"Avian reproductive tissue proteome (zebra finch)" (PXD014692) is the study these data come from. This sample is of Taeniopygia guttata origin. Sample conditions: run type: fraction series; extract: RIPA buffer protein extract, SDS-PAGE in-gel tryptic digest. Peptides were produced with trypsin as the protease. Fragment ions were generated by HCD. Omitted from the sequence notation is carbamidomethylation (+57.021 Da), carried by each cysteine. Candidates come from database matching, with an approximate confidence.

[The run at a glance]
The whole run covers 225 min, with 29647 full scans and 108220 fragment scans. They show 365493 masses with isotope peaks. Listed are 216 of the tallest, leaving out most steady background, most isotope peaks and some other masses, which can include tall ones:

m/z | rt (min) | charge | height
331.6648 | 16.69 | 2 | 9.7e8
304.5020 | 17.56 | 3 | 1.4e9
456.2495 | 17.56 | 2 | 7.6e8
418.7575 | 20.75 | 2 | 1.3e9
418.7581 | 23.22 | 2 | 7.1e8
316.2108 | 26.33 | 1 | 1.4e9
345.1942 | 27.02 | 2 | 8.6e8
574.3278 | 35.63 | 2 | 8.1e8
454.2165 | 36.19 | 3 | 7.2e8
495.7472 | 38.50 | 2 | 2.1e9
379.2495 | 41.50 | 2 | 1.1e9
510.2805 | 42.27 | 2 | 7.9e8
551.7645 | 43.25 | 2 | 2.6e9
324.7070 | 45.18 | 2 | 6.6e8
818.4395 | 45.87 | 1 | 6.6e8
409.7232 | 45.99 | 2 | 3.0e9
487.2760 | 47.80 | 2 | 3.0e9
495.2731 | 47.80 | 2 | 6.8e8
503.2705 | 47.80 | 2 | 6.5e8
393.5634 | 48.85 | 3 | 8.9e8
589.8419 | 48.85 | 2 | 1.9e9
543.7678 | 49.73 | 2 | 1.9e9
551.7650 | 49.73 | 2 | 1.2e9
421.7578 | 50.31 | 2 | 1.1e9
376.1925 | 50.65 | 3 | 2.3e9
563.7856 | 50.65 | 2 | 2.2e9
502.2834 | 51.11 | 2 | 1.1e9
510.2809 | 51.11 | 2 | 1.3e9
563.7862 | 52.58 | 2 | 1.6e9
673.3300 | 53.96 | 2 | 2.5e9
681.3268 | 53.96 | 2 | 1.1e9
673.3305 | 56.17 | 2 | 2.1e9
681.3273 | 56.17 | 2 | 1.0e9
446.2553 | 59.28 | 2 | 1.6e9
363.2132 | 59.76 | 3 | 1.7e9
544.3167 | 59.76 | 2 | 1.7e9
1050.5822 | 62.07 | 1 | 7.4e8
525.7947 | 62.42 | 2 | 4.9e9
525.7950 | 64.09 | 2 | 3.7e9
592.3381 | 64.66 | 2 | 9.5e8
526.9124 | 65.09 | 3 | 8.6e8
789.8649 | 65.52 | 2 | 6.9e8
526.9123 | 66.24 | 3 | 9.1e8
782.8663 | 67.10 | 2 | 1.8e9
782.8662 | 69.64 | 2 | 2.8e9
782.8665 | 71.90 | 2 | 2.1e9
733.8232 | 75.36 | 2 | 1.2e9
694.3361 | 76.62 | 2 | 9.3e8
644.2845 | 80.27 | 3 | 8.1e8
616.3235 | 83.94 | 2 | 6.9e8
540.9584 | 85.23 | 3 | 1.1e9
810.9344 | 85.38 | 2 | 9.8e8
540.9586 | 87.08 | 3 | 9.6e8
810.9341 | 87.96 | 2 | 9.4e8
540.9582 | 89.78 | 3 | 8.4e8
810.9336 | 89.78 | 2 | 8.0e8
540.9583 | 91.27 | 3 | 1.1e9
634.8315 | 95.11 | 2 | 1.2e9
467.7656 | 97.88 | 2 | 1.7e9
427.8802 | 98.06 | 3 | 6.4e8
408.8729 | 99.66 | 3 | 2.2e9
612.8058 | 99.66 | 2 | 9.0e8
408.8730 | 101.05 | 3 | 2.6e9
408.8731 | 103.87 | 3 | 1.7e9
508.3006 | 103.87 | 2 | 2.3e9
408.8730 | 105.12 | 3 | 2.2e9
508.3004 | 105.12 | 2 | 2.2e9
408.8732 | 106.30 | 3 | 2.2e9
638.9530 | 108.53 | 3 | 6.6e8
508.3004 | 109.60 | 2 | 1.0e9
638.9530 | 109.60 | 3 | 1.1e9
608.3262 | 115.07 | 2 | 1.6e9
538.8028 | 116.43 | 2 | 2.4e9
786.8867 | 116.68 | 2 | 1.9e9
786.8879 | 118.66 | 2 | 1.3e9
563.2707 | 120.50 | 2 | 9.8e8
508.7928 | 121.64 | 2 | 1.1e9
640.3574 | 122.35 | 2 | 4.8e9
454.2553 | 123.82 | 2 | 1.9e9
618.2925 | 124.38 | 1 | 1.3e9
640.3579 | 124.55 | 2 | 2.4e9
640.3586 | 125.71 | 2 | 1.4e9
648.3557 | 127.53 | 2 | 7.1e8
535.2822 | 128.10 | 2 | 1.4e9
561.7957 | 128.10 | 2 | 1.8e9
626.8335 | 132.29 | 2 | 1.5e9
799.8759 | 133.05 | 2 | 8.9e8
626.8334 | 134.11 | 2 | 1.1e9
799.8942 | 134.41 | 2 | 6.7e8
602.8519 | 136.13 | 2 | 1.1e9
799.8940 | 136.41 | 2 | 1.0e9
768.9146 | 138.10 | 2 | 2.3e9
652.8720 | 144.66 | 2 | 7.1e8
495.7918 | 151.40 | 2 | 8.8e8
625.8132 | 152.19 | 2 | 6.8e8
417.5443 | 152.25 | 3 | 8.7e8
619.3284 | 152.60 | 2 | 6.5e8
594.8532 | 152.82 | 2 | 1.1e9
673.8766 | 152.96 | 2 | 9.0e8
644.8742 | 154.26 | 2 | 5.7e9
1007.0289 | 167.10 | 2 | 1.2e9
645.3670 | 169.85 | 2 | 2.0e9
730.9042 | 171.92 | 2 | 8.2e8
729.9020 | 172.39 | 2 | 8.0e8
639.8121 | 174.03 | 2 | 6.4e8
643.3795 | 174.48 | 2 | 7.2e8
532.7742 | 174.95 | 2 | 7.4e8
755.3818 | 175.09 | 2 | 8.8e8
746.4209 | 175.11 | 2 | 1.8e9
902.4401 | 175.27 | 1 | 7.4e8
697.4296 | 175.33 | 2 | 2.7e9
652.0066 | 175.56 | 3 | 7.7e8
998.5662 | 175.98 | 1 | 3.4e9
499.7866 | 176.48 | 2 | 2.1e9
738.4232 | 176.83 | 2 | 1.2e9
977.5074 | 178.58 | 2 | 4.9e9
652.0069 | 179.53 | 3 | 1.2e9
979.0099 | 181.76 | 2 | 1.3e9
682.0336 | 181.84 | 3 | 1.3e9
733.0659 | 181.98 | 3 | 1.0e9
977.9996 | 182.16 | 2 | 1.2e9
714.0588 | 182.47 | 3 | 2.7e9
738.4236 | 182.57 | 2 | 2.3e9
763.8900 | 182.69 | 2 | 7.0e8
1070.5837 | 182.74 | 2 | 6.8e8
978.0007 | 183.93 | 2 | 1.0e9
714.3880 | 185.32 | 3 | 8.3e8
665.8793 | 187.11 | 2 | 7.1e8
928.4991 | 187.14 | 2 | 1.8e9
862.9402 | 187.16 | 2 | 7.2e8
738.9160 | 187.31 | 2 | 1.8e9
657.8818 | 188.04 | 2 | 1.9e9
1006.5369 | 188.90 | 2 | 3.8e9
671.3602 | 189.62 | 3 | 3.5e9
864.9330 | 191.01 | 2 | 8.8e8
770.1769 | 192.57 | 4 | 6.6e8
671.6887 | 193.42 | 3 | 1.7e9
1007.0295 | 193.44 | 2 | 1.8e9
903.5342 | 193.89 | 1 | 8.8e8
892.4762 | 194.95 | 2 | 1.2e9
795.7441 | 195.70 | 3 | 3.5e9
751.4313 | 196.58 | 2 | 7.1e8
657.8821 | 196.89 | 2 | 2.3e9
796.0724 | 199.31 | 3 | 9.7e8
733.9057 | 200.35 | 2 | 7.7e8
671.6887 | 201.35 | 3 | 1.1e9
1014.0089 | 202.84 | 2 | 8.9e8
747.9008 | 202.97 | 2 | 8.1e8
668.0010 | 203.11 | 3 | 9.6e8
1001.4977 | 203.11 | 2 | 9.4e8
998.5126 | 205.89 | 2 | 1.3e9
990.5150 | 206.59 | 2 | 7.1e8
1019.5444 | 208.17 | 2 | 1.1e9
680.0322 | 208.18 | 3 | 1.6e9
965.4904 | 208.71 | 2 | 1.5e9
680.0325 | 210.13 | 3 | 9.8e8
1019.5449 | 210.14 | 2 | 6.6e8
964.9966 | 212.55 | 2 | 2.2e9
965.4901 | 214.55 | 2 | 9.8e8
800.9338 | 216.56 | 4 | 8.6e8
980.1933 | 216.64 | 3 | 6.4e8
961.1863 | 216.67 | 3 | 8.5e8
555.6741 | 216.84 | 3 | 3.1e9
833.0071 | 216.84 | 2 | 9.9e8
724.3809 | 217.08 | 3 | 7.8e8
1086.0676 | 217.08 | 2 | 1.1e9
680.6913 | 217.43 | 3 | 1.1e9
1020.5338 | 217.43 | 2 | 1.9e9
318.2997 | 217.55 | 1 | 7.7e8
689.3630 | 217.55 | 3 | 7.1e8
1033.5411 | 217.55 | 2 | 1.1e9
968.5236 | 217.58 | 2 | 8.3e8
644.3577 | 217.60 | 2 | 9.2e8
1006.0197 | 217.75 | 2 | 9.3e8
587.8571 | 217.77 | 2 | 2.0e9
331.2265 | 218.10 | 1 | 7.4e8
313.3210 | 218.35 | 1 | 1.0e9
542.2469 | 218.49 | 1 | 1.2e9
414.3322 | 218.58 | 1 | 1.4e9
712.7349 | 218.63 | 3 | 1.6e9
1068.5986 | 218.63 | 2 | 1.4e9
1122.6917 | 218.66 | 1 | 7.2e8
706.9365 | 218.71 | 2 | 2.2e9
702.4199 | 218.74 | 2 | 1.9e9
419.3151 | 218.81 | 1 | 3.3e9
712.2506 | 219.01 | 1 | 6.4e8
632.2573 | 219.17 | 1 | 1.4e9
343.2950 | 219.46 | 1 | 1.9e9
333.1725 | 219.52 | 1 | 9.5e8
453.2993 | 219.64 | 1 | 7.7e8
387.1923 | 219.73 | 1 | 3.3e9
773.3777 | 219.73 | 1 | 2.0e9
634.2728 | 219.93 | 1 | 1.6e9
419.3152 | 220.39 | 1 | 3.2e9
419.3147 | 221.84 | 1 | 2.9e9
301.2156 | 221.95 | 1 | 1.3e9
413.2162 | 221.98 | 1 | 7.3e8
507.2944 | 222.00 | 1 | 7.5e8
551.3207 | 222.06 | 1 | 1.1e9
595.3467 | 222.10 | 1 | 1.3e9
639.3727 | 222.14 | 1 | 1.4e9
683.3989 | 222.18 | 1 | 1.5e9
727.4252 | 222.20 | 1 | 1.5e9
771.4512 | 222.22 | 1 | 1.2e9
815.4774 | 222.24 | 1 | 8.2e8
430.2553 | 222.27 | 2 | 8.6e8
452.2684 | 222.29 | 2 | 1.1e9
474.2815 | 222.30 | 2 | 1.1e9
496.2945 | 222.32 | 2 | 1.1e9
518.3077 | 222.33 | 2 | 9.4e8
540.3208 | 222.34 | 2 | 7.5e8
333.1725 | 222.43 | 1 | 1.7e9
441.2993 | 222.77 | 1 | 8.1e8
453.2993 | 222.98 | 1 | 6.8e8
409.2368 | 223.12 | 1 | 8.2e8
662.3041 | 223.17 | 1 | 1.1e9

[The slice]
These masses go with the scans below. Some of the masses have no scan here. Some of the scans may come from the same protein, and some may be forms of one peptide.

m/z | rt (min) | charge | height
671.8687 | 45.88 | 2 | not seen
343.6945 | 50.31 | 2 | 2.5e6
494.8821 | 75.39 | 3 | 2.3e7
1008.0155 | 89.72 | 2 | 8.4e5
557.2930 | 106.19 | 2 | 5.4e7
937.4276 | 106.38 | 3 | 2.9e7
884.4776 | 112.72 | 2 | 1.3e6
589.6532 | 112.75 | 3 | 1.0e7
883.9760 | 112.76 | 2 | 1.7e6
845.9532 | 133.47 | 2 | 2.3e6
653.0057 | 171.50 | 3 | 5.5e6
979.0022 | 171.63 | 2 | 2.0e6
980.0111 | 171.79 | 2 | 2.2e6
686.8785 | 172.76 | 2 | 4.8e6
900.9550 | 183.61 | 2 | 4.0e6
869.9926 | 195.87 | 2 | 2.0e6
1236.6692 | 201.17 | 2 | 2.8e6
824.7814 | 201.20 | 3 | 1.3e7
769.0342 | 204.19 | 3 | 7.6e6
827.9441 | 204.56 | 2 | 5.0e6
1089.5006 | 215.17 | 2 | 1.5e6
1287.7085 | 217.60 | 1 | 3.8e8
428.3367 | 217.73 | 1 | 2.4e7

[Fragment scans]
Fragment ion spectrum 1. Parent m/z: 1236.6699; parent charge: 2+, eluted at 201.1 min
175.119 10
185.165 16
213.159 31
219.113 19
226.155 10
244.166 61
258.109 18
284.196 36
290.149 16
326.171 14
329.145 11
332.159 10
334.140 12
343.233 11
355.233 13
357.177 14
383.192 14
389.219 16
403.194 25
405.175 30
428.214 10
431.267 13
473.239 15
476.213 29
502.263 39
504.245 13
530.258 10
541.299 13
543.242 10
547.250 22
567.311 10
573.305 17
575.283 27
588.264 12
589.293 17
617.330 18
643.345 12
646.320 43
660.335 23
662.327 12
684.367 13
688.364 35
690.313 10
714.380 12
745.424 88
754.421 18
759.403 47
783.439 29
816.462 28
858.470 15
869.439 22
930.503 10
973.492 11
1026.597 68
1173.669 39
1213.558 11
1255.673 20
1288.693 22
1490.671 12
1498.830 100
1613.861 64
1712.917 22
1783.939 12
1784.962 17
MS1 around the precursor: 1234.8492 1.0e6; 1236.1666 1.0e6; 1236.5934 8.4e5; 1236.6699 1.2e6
Call: IVAFADAAVDPIDFPIAPAYAVPK at M+1 - secure
From: acetyl-CoA C-acetyltransferase (ACAT1, A0A674HTU4)
Fragment assignments: 185.165 [a2]; 213.159 [b2]; 219.113 [internal AF]; 226.155 [y2-H2O]; 244.166 [y2]; 258.109 [internal ADA]; 284.196 [b3]; 290.149 [internal AFA]; 326.171 [internal DPI]; 329.145 [internal ADAA]; 332.159 [internal PAY]; 334.140 [internal FAD]; 343.233 [y3]; 357.177 [internal DAAV]; 383.192 [internal AVDP]; 389.219 [internal VAFA]; 405.175 [internal AFAD]; 431.267 [b4]; 473.239 [internal PIDF]; 502.263 [internal PAYAV]; 617.330 [b6]; 688.364 [b7]; 745.424 [y7]; 759.403 [b8]; 816.462 [y8]; 858.470 [b9]; 973.492 [b10]; 1026.597 [y10]; 1173.669 [y11]; 1288.693 [y12]; 1498.830 [y14]; 1613.861 [y15]; 1712.917 [y16]

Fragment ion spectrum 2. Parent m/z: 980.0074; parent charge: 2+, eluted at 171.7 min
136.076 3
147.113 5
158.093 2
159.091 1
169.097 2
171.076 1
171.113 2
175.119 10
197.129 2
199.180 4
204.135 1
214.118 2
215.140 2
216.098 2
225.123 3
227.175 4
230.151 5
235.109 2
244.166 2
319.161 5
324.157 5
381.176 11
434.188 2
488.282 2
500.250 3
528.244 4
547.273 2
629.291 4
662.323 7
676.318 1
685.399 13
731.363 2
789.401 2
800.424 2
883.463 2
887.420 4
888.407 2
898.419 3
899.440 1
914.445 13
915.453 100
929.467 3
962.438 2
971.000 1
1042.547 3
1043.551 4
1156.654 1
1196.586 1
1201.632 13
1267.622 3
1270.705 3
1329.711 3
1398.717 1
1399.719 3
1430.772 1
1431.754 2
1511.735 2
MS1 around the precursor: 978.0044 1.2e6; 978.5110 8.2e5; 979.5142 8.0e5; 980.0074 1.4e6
Call: WATSLENLLEDPEGVKR at M+2 - favoured
From: Regulator of G protein signaling 10 (RGS10, A0A674HQ01), if the peptide is right
Fragment assignments: 158.093 [y1-NH3]; 159.091 [W immonium]; 175.119 [y1]; 199.180 [internal LL-CO]; 227.175 [internal LL]; 685.399 [y6]; 800.424 [y7]; 898.419 [b8-NH3]; 915.453 [b8]; 929.467 [y8]; 1042.547 [y9]; 1043.551 [y9 isotope]; 1398.717 [y12]; 1399.719 [y12 isotope]

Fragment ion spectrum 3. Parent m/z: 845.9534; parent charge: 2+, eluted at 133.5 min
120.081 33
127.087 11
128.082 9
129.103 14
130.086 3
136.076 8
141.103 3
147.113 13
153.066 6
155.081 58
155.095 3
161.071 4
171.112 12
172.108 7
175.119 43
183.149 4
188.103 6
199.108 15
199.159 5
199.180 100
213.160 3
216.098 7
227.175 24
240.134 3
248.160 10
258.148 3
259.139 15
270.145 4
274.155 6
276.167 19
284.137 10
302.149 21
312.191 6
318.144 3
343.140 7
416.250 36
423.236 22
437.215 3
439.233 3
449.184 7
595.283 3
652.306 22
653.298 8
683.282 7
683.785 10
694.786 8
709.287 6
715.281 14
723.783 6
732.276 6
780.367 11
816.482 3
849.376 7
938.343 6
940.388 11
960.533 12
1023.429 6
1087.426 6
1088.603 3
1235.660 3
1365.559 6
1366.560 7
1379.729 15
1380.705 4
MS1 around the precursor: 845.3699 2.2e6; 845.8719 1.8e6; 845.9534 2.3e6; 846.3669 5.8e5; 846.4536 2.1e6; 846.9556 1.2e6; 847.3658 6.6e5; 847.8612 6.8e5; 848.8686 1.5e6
Call: TPIGSFQGSLSSLPATK - secure
From: acetyl-CoA C-acetyltransferase (ACAT1, A0A674HTU4)
Fragment assignments: 120.081 [F immonium]; 129.103 [y1-H2O]; 130.086 [y1-NH3]; 147.113 [y1]; 171.112 [a2]; 199.108 [b2]; 248.160 [y2]; 270.145 [internal PAT]; 312.191 [b3]; 416.250 [y4]; 816.482 [y8]; 960.533 [y10]; 1088.603 [y11]; 1235.660 [y12]; 1379.729 [y14]

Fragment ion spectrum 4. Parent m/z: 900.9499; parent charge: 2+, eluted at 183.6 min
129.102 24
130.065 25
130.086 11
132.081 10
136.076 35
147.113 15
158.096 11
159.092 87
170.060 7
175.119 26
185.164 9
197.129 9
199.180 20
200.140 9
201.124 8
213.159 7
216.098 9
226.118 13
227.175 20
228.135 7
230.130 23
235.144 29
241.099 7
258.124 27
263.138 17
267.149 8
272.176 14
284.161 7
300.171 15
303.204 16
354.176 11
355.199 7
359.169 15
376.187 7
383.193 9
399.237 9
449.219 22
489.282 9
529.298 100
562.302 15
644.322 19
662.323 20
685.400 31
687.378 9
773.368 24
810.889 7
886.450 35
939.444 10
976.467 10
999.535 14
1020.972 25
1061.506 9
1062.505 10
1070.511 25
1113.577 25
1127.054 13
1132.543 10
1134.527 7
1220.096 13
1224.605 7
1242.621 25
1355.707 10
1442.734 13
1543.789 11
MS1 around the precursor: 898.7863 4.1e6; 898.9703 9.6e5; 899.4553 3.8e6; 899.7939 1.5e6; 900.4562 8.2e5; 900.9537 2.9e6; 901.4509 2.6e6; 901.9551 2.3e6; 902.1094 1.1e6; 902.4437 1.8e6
Call: WATSLENLLEDPEGVK - secure
From: Regulator of G protein signaling 10 (RGS10, A0A674HQ01)
Fragment assignments: 129.102 [y1-H2O]; 130.086 [y1-NH3]; 147.113 [y1]; 159.092 [W immonium]; 199.180 [internal LL-CO]; 200.140 [internal NL-CO]; 201.124 [internal SL]; 227.175 [internal LL]; 228.135 [internal NL]; 230.130 [a2]; 258.124 [b2]; 303.204 [y3]; 359.169 [b3]; 383.193 [internal PEGV]; 529.298 [y5]; 644.322 [y6]; 773.368 [y7]; 886.450 [y8]; 999.535 [y9]; 1113.577 [y10]; 1224.605 [y11-H2O]; 1242.621 [y11]; 1355.707 [y12]; 1442.734 [y13]; 1543.789 [y14]

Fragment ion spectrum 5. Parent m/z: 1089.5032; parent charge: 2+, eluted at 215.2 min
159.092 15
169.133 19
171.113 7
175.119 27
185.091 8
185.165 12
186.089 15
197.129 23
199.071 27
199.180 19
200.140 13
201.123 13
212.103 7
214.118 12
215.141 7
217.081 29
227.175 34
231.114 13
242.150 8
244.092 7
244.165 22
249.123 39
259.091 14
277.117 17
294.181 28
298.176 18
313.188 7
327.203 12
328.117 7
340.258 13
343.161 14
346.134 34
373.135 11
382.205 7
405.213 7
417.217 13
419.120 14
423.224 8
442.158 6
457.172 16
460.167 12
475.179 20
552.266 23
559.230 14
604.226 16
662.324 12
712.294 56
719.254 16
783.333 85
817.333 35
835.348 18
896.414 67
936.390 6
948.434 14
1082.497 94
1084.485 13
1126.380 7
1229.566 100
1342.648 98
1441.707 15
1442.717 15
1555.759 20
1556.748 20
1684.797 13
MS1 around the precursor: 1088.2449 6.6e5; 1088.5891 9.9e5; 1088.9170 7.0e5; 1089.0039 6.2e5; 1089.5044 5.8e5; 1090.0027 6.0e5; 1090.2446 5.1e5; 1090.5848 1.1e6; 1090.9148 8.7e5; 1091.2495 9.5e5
Call: EFSEENVLFWLACEEFK at M+1 - secure
From: Regulator of G protein signaling 10 (RGS10, A0A674HQ01)
Fragment assignments: 159.092 [W immonium]; 199.071 [internal SE-H2O]; 214.118 [internal NV]; 217.081 [internal SE]; 244.092 [internal EN]; 249.123 [a2]; 259.091 [internal EE]; 277.117 [b2]; 294.181 [y2]; 327.203 [internal NVL]; 343.161 [internal ENV]; 346.134 [b3-H2O]; 373.135 [internal EEN]; 405.213 [y3-H2O]; 419.120 [internal CEE]; 423.224 [y3]; 460.167 [internal SEEN]; 475.179 [b4-H2O]; 552.266 [y4]; 604.226 [b5-H2O]; 712.294 [y5]; 719.254 [b6-NH3]; 783.333 [y6]; 817.333 [b7-H2O]; 835.348 [b7]; 896.414 [y7]; 948.434 [b8]; 1082.497 [y8]; 1229.566 [y9]; 1342.648 [y10]; 1441.707 [y11]; 1442.717 [y11 isotope]; 1555.759 [y12]; 1684.797 [y13]

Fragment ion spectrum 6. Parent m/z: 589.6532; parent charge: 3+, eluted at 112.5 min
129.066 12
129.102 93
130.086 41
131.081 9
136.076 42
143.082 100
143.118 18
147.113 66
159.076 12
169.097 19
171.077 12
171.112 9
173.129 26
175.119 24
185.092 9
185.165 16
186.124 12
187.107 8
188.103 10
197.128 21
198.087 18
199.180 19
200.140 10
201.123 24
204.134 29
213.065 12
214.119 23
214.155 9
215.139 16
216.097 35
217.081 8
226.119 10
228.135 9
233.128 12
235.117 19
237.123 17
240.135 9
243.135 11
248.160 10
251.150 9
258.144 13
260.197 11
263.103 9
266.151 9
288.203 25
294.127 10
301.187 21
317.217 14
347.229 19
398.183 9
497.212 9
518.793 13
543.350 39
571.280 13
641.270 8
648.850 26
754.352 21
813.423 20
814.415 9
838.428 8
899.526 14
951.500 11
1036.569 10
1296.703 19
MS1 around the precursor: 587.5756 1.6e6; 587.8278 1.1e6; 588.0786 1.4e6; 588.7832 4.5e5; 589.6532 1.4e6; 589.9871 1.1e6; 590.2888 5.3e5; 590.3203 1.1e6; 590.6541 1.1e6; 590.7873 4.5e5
Call: AAASGIPYHNEIPVSLK - secure
From: Spectrin beta chain (SPTBN1, A0A674HSL6)
Fragment assignments: 129.102 [y1-H2O]; 130.086 [y1-NH3]; 136.076 [Y immonium]; 143.082 [b2]; 147.113 [y1]; 186.124 [a3]; 198.087 [internal ASG-H2O]; 214.119 [b3]; 215.139 [y4-NH3++]; 216.097 [internal ASG]; 240.135 [internal SGI-H2O]; 258.144 [internal SGI]; 260.197 [y2]; 347.229 [y3]; 398.183 [internal PYH]; 518.793 [y9++]; 543.350 [y5]; 641.270 [internal PYHNE]; 648.850 [y11++]; 754.352 [internal PYHNEI]; 899.526 [y8]; 1296.703 [y11]

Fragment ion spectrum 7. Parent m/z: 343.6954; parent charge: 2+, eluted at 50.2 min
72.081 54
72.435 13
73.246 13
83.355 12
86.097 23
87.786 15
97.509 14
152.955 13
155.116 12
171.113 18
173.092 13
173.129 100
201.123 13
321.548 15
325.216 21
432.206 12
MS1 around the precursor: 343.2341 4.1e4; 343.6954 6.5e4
Call: no peptide assigned

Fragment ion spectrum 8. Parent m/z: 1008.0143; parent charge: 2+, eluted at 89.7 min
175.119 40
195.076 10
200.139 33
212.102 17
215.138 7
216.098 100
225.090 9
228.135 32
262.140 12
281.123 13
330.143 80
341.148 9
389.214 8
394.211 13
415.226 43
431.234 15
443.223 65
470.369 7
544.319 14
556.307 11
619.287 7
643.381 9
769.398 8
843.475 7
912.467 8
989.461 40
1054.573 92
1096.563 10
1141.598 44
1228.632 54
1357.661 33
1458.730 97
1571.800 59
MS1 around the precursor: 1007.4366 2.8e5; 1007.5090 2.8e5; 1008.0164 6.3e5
Call: SQNIITESSPNAEVIQQR at M+1 - secure
From: Spectrin beta chain (SPTBN1, A0A674HSL6)
Fragment assignments: 175.119 [y1]; 200.139 [internal NI-CO]; 212.102 [internal PN]; 215.138 [internal IT]; 216.098 [b2]; 228.135 [internal NI]; 330.143 [b3]; 415.226 [a4]; 431.234 [y3]; 443.223 [b4]; 544.319 [y4]; 556.307 [b5]; 643.381 [y5]; 843.475 [y7]; 1054.573 [y9]; 1141.598 [y10]; 1228.632 [y11]; 1357.661 [y12]; 1458.730 [y13]; 1571.800 [y14]

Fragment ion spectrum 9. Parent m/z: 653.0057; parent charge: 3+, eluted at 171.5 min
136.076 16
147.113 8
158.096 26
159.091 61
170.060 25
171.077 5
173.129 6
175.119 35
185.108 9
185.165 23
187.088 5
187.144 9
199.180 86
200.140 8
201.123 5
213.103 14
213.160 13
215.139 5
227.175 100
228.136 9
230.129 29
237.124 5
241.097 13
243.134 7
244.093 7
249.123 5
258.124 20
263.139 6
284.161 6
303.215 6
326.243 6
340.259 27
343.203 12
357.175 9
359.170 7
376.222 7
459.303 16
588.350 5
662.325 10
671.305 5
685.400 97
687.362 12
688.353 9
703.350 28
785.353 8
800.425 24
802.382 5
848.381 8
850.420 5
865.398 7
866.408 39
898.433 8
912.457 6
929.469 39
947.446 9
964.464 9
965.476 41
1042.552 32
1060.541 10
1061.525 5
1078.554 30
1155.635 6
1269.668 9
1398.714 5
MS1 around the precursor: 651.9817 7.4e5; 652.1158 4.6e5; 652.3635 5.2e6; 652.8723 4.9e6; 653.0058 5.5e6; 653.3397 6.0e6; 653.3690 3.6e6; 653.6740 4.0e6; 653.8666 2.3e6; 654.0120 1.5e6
Relative to scan 4, this peptide measures about 156.11 Da heavier. Shared peaks include that scan's b2 and b3. Shifted by that mass: that scan's y1 to 303.215 (y2 here), y3 to 459.303 (y4 here), y5 to 685.400 (y6 here), y6 to 800.425 (y7 here), y7 to 929.469 (y8 here).
Call: WATSLENLLEDPEGVKR - secure
From: Regulator of G protein signaling 10 (RGS10, A0A674HQ01)
Fragment assignments: 159.091 [W immonium]; 175.119 [y1]; 230.129 [a2]; 258.124 [b2]; 303.215 [y2]; 343.203 [y6++]; 357.175 [internal LEN]; 359.170 [b3]; 459.303 [y4]; 588.350 [y5]; 685.400 [y6]; 785.353 [b7-NH3]; 800.425 [y7]; 898.433 [b8-NH3]; 929.469 [y8]; 1042.552 [y9]; 1155.635 [y10]; 1269.668 [y11]; 1398.714 [y12]

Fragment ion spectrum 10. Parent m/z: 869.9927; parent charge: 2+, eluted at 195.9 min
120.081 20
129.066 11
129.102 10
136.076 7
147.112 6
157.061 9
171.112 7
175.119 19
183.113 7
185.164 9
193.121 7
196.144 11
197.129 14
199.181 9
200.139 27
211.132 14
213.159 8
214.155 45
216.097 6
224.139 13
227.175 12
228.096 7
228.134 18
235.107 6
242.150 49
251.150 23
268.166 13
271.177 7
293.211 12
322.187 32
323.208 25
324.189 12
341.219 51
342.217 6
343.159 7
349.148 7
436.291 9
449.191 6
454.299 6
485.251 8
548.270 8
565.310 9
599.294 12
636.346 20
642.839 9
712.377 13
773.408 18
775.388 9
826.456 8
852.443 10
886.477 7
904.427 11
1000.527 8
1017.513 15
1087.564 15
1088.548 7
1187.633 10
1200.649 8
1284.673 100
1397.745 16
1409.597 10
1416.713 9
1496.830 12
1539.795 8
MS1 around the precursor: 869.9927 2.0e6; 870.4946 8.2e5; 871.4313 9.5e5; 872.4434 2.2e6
Call: QIVLPGILEQVVNCR at M+1 - secure
From: Vacuolar protein sorting-associated protein 35 (VPS35, H0ZF25)
Fragment assignments: 171.112 [internal GI]; 175.119 [y1]; 185.164 [internal IV-CO]; 199.181 [internal IL-CO]; 200.139 [internal QV-CO]; 213.159 [internal IV]; 214.155 [a2]; 224.139 [b2-H2O]; 227.175 [internal IL]; 228.134 [internal QV]; 242.150 [b2]; 268.166 [internal LPG]; 323.208 [b3-H2O]; 324.189 [b3-NH3]; 341.219 [b3]; 436.291 [b4-H2O]; 449.191 [y3]; 454.299 [b4]; 548.270 [y4]; 642.839 [y11++]; 775.388 [y6]; 904.427 [y7]; 1017.513 [y8]; 1187.633 [y10]; 1284.673 [y11]; 1397.745 [y12]; 1496.830 [y13]

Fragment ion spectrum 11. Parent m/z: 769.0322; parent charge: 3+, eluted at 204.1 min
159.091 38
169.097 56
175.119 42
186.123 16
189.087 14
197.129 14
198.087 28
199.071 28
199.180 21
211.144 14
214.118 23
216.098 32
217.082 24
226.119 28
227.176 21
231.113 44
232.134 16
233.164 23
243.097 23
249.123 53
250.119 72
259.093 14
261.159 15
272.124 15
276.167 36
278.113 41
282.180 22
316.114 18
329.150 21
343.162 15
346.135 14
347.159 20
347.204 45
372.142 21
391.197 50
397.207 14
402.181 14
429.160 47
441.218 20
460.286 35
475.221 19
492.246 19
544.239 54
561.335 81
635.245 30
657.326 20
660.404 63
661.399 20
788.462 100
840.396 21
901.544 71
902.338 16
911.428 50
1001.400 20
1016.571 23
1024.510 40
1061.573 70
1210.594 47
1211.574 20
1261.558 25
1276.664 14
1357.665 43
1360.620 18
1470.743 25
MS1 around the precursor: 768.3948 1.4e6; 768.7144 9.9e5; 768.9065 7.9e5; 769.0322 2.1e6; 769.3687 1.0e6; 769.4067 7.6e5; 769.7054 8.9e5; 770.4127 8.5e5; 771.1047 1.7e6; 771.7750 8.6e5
Call: EFSEENVLFWLACEEFKK - probable
From: Regulator of G protein signaling 10 (RGS10, A0A674HQ01)
Fragment assignments: 159.091 [W immonium]; 249.123 [a2]; 276.167 [y4++]; 346.135 [b3-H2O]; 840.396 [y6]; 911.428 [y7]; 1024.510 [y8]; 1210.594 [y9]; 1357.665 [y10]; 1470.743 [y11]

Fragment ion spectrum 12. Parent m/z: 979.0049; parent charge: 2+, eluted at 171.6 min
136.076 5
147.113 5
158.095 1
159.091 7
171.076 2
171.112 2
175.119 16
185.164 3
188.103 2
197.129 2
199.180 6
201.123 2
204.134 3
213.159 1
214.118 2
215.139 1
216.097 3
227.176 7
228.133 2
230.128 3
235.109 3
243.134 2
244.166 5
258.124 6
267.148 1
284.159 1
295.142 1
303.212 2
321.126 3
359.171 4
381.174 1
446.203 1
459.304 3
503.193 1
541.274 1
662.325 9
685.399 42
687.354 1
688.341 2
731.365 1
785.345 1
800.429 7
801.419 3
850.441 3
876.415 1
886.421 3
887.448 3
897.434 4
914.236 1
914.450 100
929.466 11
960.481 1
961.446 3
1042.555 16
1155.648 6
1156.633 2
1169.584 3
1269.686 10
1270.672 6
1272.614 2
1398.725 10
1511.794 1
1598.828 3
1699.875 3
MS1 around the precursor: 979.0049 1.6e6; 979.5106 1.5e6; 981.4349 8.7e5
The same neutral mass as scan 9, in a different charge state and at about the same time. The peaks in common include scan 9's y4, y6, y7, y8, y9, y10, y11 and y12.
Call: WATSLENLLEDPEGVKR - secure
From: Regulator of G protein signaling 10 (RGS10, A0A674HQ01)
Fragment assignments: 158.095 [y1-NH3]; 159.091 [W immonium]; 175.119 [y1]; 199.180 [internal LL-CO]; 201.123 [internal SL]; 215.139 [internal LE-CO]; 227.176 [internal LL]; 228.133 [internal NL]; 230.128 [a2]; 243.134 [internal LE]; 258.124 [b2]; 303.212 [y2]; 359.171 [b3]; 446.203 [b4]; 459.304 [y4]; 541.274 [b5-H2O]; 685.399 [y6]; 688.341 [b6]; 785.345 [b7-NH3]; 800.429 [y7]; 850.441 [y15++]; 897.434 [b8-H2O]; 929.466 [y8]; 1042.555 [y9]; 1155.648 [y10]; 1269.686 [y11]; 1272.614 [b11]; 1398.725 [y12]; 1511.794 [y13]; 1598.828 [y14]; 1699.875 [y15]

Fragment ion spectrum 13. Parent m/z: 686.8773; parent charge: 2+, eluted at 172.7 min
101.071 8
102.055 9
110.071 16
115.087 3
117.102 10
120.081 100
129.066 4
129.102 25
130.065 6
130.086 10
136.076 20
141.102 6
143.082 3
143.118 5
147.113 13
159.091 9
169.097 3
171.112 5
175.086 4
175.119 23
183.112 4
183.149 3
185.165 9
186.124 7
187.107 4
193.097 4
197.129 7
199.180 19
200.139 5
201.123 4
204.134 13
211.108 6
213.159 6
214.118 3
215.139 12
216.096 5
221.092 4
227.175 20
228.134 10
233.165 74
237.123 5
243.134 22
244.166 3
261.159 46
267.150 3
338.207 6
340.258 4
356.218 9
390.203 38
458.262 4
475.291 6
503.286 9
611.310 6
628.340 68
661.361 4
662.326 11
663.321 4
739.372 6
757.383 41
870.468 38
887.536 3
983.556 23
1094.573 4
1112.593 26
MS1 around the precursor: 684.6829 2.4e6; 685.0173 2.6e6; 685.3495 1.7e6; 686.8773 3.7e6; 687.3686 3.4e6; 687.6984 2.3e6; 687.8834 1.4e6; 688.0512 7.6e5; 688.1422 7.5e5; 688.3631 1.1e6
Call: FLELLEPLNER - secure
From: Spectrin beta chain (SPTBN1, A0A674HSL6)
Fragment assignments: 102.055 [E immonium]; 120.081 [F immonium]; 175.119 [y1]; 199.180 [internal LL-CO]; 200.139 [internal LN-CO]; 215.139 [internal LE-CO]; 227.175 [internal LL]; 228.134 [internal LN]; 233.165 [a2]; 243.134 [internal LE]; 261.159 [b2]; 338.207 [internal LEL-H2O]; 356.218 [internal LEL]; 390.203 [b3]; 475.291 [a4]; 503.286 [b4]; 611.310 [y5-NH3]; 628.340 [y5]; 739.372 [y6-H2O]; 757.383 [y6]; 870.468 [y7]; 983.556 [y8]; 1094.573 [y9-H2O]; 1112.593 [y9]

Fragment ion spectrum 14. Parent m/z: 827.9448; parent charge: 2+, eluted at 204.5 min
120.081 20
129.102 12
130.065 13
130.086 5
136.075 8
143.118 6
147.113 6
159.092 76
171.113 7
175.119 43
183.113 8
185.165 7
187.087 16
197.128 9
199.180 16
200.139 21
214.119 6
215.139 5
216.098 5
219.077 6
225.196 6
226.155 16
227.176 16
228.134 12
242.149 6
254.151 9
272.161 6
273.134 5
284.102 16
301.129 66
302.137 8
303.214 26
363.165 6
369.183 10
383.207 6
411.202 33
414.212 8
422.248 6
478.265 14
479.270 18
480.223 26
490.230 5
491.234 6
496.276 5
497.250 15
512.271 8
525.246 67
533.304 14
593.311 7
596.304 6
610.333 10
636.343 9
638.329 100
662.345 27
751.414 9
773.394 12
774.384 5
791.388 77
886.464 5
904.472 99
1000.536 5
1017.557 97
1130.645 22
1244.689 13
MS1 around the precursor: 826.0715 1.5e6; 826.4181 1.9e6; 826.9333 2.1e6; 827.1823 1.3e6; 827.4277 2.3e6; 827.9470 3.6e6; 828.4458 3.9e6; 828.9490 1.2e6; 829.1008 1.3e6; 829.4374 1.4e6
Call: (-17.03)-QLWNLLIEETEKR - secure
From: Spectrin beta chain (SPTBN1, A0A674HSL6)
Fragment assignments: 159.092 [W immonium]; 175.119 [y1]; 197.128 [a2]; 199.180 [internal LL-CO]; 200.139 [internal NL-CO]; 227.176 [internal LL]; 228.134 [internal NL]; 273.134 [internal WN-CO]; 301.129 [internal WN]; 303.214 [y2]; 383.207 [a3]; 411.202 [b3]; 414.212 [internal LWN]; 497.250 [a4]; 525.246 [b4]; 533.304 [y4]; 610.333 [a5]; 638.329 [b5]; 662.345 [y5]; 751.414 [b6]; 791.388 [y6]; 886.464 [y7-H2O]; 904.472 [y7]; 1000.536 [y8-NH3]; 1017.557 [y8]; 1130.645 [y9]; 1244.689 [y10]

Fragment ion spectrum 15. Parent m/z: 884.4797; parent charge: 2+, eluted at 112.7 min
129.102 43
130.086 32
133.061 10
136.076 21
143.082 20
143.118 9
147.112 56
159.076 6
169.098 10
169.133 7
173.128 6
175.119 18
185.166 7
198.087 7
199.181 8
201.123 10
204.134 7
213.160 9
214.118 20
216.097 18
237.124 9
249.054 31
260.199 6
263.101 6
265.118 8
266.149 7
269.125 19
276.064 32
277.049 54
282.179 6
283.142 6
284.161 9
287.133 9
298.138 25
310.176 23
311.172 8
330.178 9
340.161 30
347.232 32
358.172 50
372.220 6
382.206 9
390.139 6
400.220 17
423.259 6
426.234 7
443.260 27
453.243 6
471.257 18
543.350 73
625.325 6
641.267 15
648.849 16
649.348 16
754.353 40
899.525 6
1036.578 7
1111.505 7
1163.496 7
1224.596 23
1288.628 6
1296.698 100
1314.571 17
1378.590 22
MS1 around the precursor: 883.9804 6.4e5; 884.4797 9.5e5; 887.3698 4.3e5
Call: AAASGIPYHNEIPVSLK at M+1 - secure
From: Spectrin beta chain (SPTBN1, A0A674HSL6)
Fragment assignments: 129.102 [y1-H2O]; 130.086 [y1-NH3]; 136.076 [Y immonium]; 143.082 [b2]; 147.112 [y1]; 159.076 [internal AS]; 173.128 [internal SL-CO]; 198.087 [internal ASG-H2O]; 201.123 [internal SL]; 214.118 [b3]; 216.097 [internal ASG]; 260.199 [y2]; 266.149 [internal PVS-H2O]; 283.142 [b4-H2O]; 284.161 [internal PVS]; 287.133 [internal AASG]; 330.178 [a5]; 340.161 [b5-H2O]; 347.232 [y3]; 358.172 [b5]; 443.260 [a6]; 453.243 [b6-H2O]; 471.257 [b6]; 543.350 [y5]; 641.267 [internal PYHNE]; 648.849 [y11++]; 649.348 [y11++ isotope]; 754.353 [internal PYHNEI]; 899.525 [y8]; 1036.578 [y9]; 1111.505 [b11]; 1224.596 [b12]; 1296.698 [y11]

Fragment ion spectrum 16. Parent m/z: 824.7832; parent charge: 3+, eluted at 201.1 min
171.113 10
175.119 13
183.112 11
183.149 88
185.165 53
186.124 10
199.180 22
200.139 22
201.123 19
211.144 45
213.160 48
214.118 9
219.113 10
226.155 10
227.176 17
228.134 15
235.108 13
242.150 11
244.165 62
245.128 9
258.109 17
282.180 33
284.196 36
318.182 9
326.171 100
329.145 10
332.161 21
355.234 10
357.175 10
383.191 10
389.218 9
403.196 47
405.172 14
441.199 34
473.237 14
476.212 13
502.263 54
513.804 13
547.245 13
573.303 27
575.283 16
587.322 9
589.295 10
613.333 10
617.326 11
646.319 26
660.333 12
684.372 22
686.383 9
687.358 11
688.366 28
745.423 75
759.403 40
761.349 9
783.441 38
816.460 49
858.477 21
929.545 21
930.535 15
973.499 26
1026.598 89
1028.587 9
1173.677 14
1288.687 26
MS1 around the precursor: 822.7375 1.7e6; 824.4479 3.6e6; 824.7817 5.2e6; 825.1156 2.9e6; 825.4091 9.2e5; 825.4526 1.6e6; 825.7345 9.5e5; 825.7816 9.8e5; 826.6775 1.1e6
Call: IVAFADAAVDPIDFPIAPAYAVPK at M+1 - secure
From: acetyl-CoA C-acetyltransferase (ACAT1, A0A674HTU4)
Fragment assignments: 185.165 [a2]; 213.160 [b2]; 226.155 [y2-H2O]; 242.150 [internal AAV]; 244.165 [y2]; 258.109 [internal ADA]; 282.180 [internal PIA]; 284.196 [b3]; 318.182 [internal VAF]; 326.171 [internal DPI]; 329.145 [internal ADAA]; 332.161 [internal PAY]; 357.175 [internal DAAV]; 383.191 [internal AVDP]; 389.218 [internal VAFA]; 403.196 [internal APAY]; 441.199 [internal DPID]; 473.237 [internal PIDF]; 502.263 [internal PAYAV]; 513.804 [y10++]; 613.333 [internal PIAPAY]; 617.326 [b6]; 688.366 [b7]; 745.423 [y7]; 759.403 [b8]; 816.460 [y8]; 858.477 [b9]; 929.545 [y9]; 973.499 [b10]; 1026.598 [y10]; 1288.687 [y12]

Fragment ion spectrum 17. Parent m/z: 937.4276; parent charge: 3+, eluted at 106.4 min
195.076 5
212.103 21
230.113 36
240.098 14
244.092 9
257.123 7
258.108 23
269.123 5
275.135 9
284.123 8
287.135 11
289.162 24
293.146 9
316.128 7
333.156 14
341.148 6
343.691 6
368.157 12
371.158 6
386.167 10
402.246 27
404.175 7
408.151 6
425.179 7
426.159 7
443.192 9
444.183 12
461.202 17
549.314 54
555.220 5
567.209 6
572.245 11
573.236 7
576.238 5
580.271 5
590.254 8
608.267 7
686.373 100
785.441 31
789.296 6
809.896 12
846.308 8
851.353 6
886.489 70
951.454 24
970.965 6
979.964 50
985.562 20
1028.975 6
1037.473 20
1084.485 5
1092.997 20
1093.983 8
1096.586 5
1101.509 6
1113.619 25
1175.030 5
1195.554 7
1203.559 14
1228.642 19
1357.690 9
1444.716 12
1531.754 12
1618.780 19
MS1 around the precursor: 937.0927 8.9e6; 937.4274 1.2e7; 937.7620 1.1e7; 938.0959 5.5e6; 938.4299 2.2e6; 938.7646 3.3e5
Call: MRDMGEMVTQGQTDAQYM(+15.99)FLRQR at M+2 - uncertain
From: Spectrin beta chain (SPTBN1, A0A674HSL6), if the peptide is right
Fragment assignments: 426.159 [b7++]; 573.236 [b5-H2O]; 590.254 [b10++]; 970.965 [y16-NH3++]; 1203.559 [y20++]; 1228.642 [y9]; 1444.716 [y11]

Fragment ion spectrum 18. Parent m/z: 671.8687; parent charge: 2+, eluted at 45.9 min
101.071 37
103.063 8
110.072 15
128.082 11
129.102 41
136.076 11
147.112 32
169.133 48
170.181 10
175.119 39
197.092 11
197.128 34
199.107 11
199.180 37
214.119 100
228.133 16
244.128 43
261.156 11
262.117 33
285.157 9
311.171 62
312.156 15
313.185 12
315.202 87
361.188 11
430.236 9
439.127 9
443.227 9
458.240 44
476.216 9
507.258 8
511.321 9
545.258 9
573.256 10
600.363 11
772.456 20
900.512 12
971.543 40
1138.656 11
Call: SGVQAQTAATLPAK - probable
From: Spectrin beta chain (SPTBN1, A0A674HSL6)
Fragment assignments: 101.071 [Q immonium]; 129.102 [y1-H2O]; 147.112 [y1]; 244.128 [b3]; 285.157 [internal GVQ]; 315.202 [y3]; 443.227 [b5]; 511.321 [y5-H2O]; 600.363 [y6]; 772.456 [y8]; 900.512 [y9]; 971.543 [y10]

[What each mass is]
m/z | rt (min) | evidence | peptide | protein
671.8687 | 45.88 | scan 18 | SGVQAQTAATLPAK | SPTBN1
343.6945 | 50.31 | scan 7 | unassigned | -
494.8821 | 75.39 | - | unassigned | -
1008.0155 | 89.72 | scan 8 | SQNIITESSPNAEVIQQR at M+1 | SPTBN1
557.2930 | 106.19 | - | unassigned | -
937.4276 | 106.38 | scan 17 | MRDMGEMVTQGQTDAQYM(+15.99)FLRQR at M+2 (only a guess) | SPTBN1, if the peptide is right
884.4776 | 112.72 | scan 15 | AAASGIPYHNEIPVSLK at M+1 | SPTBN1
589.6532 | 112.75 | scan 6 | AAASGIPYHNEIPVSLK | SPTBN1
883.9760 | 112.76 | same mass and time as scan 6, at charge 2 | AAASGIPYHNEIPVSLK | SPTBN1
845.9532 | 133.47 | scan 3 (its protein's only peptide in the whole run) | TPIGSFQGSLSSLPATK | ACAT1 (rests on one peptide)
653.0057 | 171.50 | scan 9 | WATSLENLLEDPEGVKR | RGS10
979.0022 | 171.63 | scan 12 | WATSLENLLEDPEGVKR | RGS10
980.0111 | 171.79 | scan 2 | WATSLENLLEDPEGVKR at M+2 (uncertain) | RGS10, if the peptide is right
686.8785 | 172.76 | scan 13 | FLELLEPLNER | SPTBN1
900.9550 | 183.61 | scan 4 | WATSLENLLEDPEGVK | RGS10
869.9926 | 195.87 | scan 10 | QIVLPGILEQVVNCR at M+1 | VPS35
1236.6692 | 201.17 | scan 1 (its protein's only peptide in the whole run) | IVAFADAAVDPIDFPIAPAYAVPK at M+1 | ACAT1 (rests on one peptide)
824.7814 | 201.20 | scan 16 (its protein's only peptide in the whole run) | IVAFADAAVDPIDFPIAPAYAVPK at M+1 | ACAT1 (rests on one peptide)
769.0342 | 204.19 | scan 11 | EFSEENVLFWLACEEFKK | RGS10
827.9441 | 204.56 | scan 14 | (-17.03)-QLWNLLIEETEKR | SPTBN1
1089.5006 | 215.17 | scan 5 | EFSEENVLFWLACEEFK at M+1 | RGS10
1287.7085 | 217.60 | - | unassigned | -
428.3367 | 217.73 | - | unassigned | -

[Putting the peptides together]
- Scans 1, 3 and 16: 2 peptides of acetyl-CoA C-acetyltransferase (ACAT1, A0A674HTU4). These scans cover residues 46-62 and 308-331 of its 423 residues.
- Scans 4, 5, 9, 11 and 12: 4 peptides of Regulator of G protein signaling 10 (RGS10, A0A674HQ01). These scans cover residues 38-54 and 62-79 of its 181 residues. Scan 2 may belong here too.
- Scans 6, 8, 13, 14, 15 and 18: 5 peptides of Spectrin beta chain (SPTBN1, A0A674HSL6). These scans cover residues 1466-1476, 1547-1564, 1570-1582, 2179-2192 and 2243-2259 of its 2364 residues. Scan 17 may belong here too.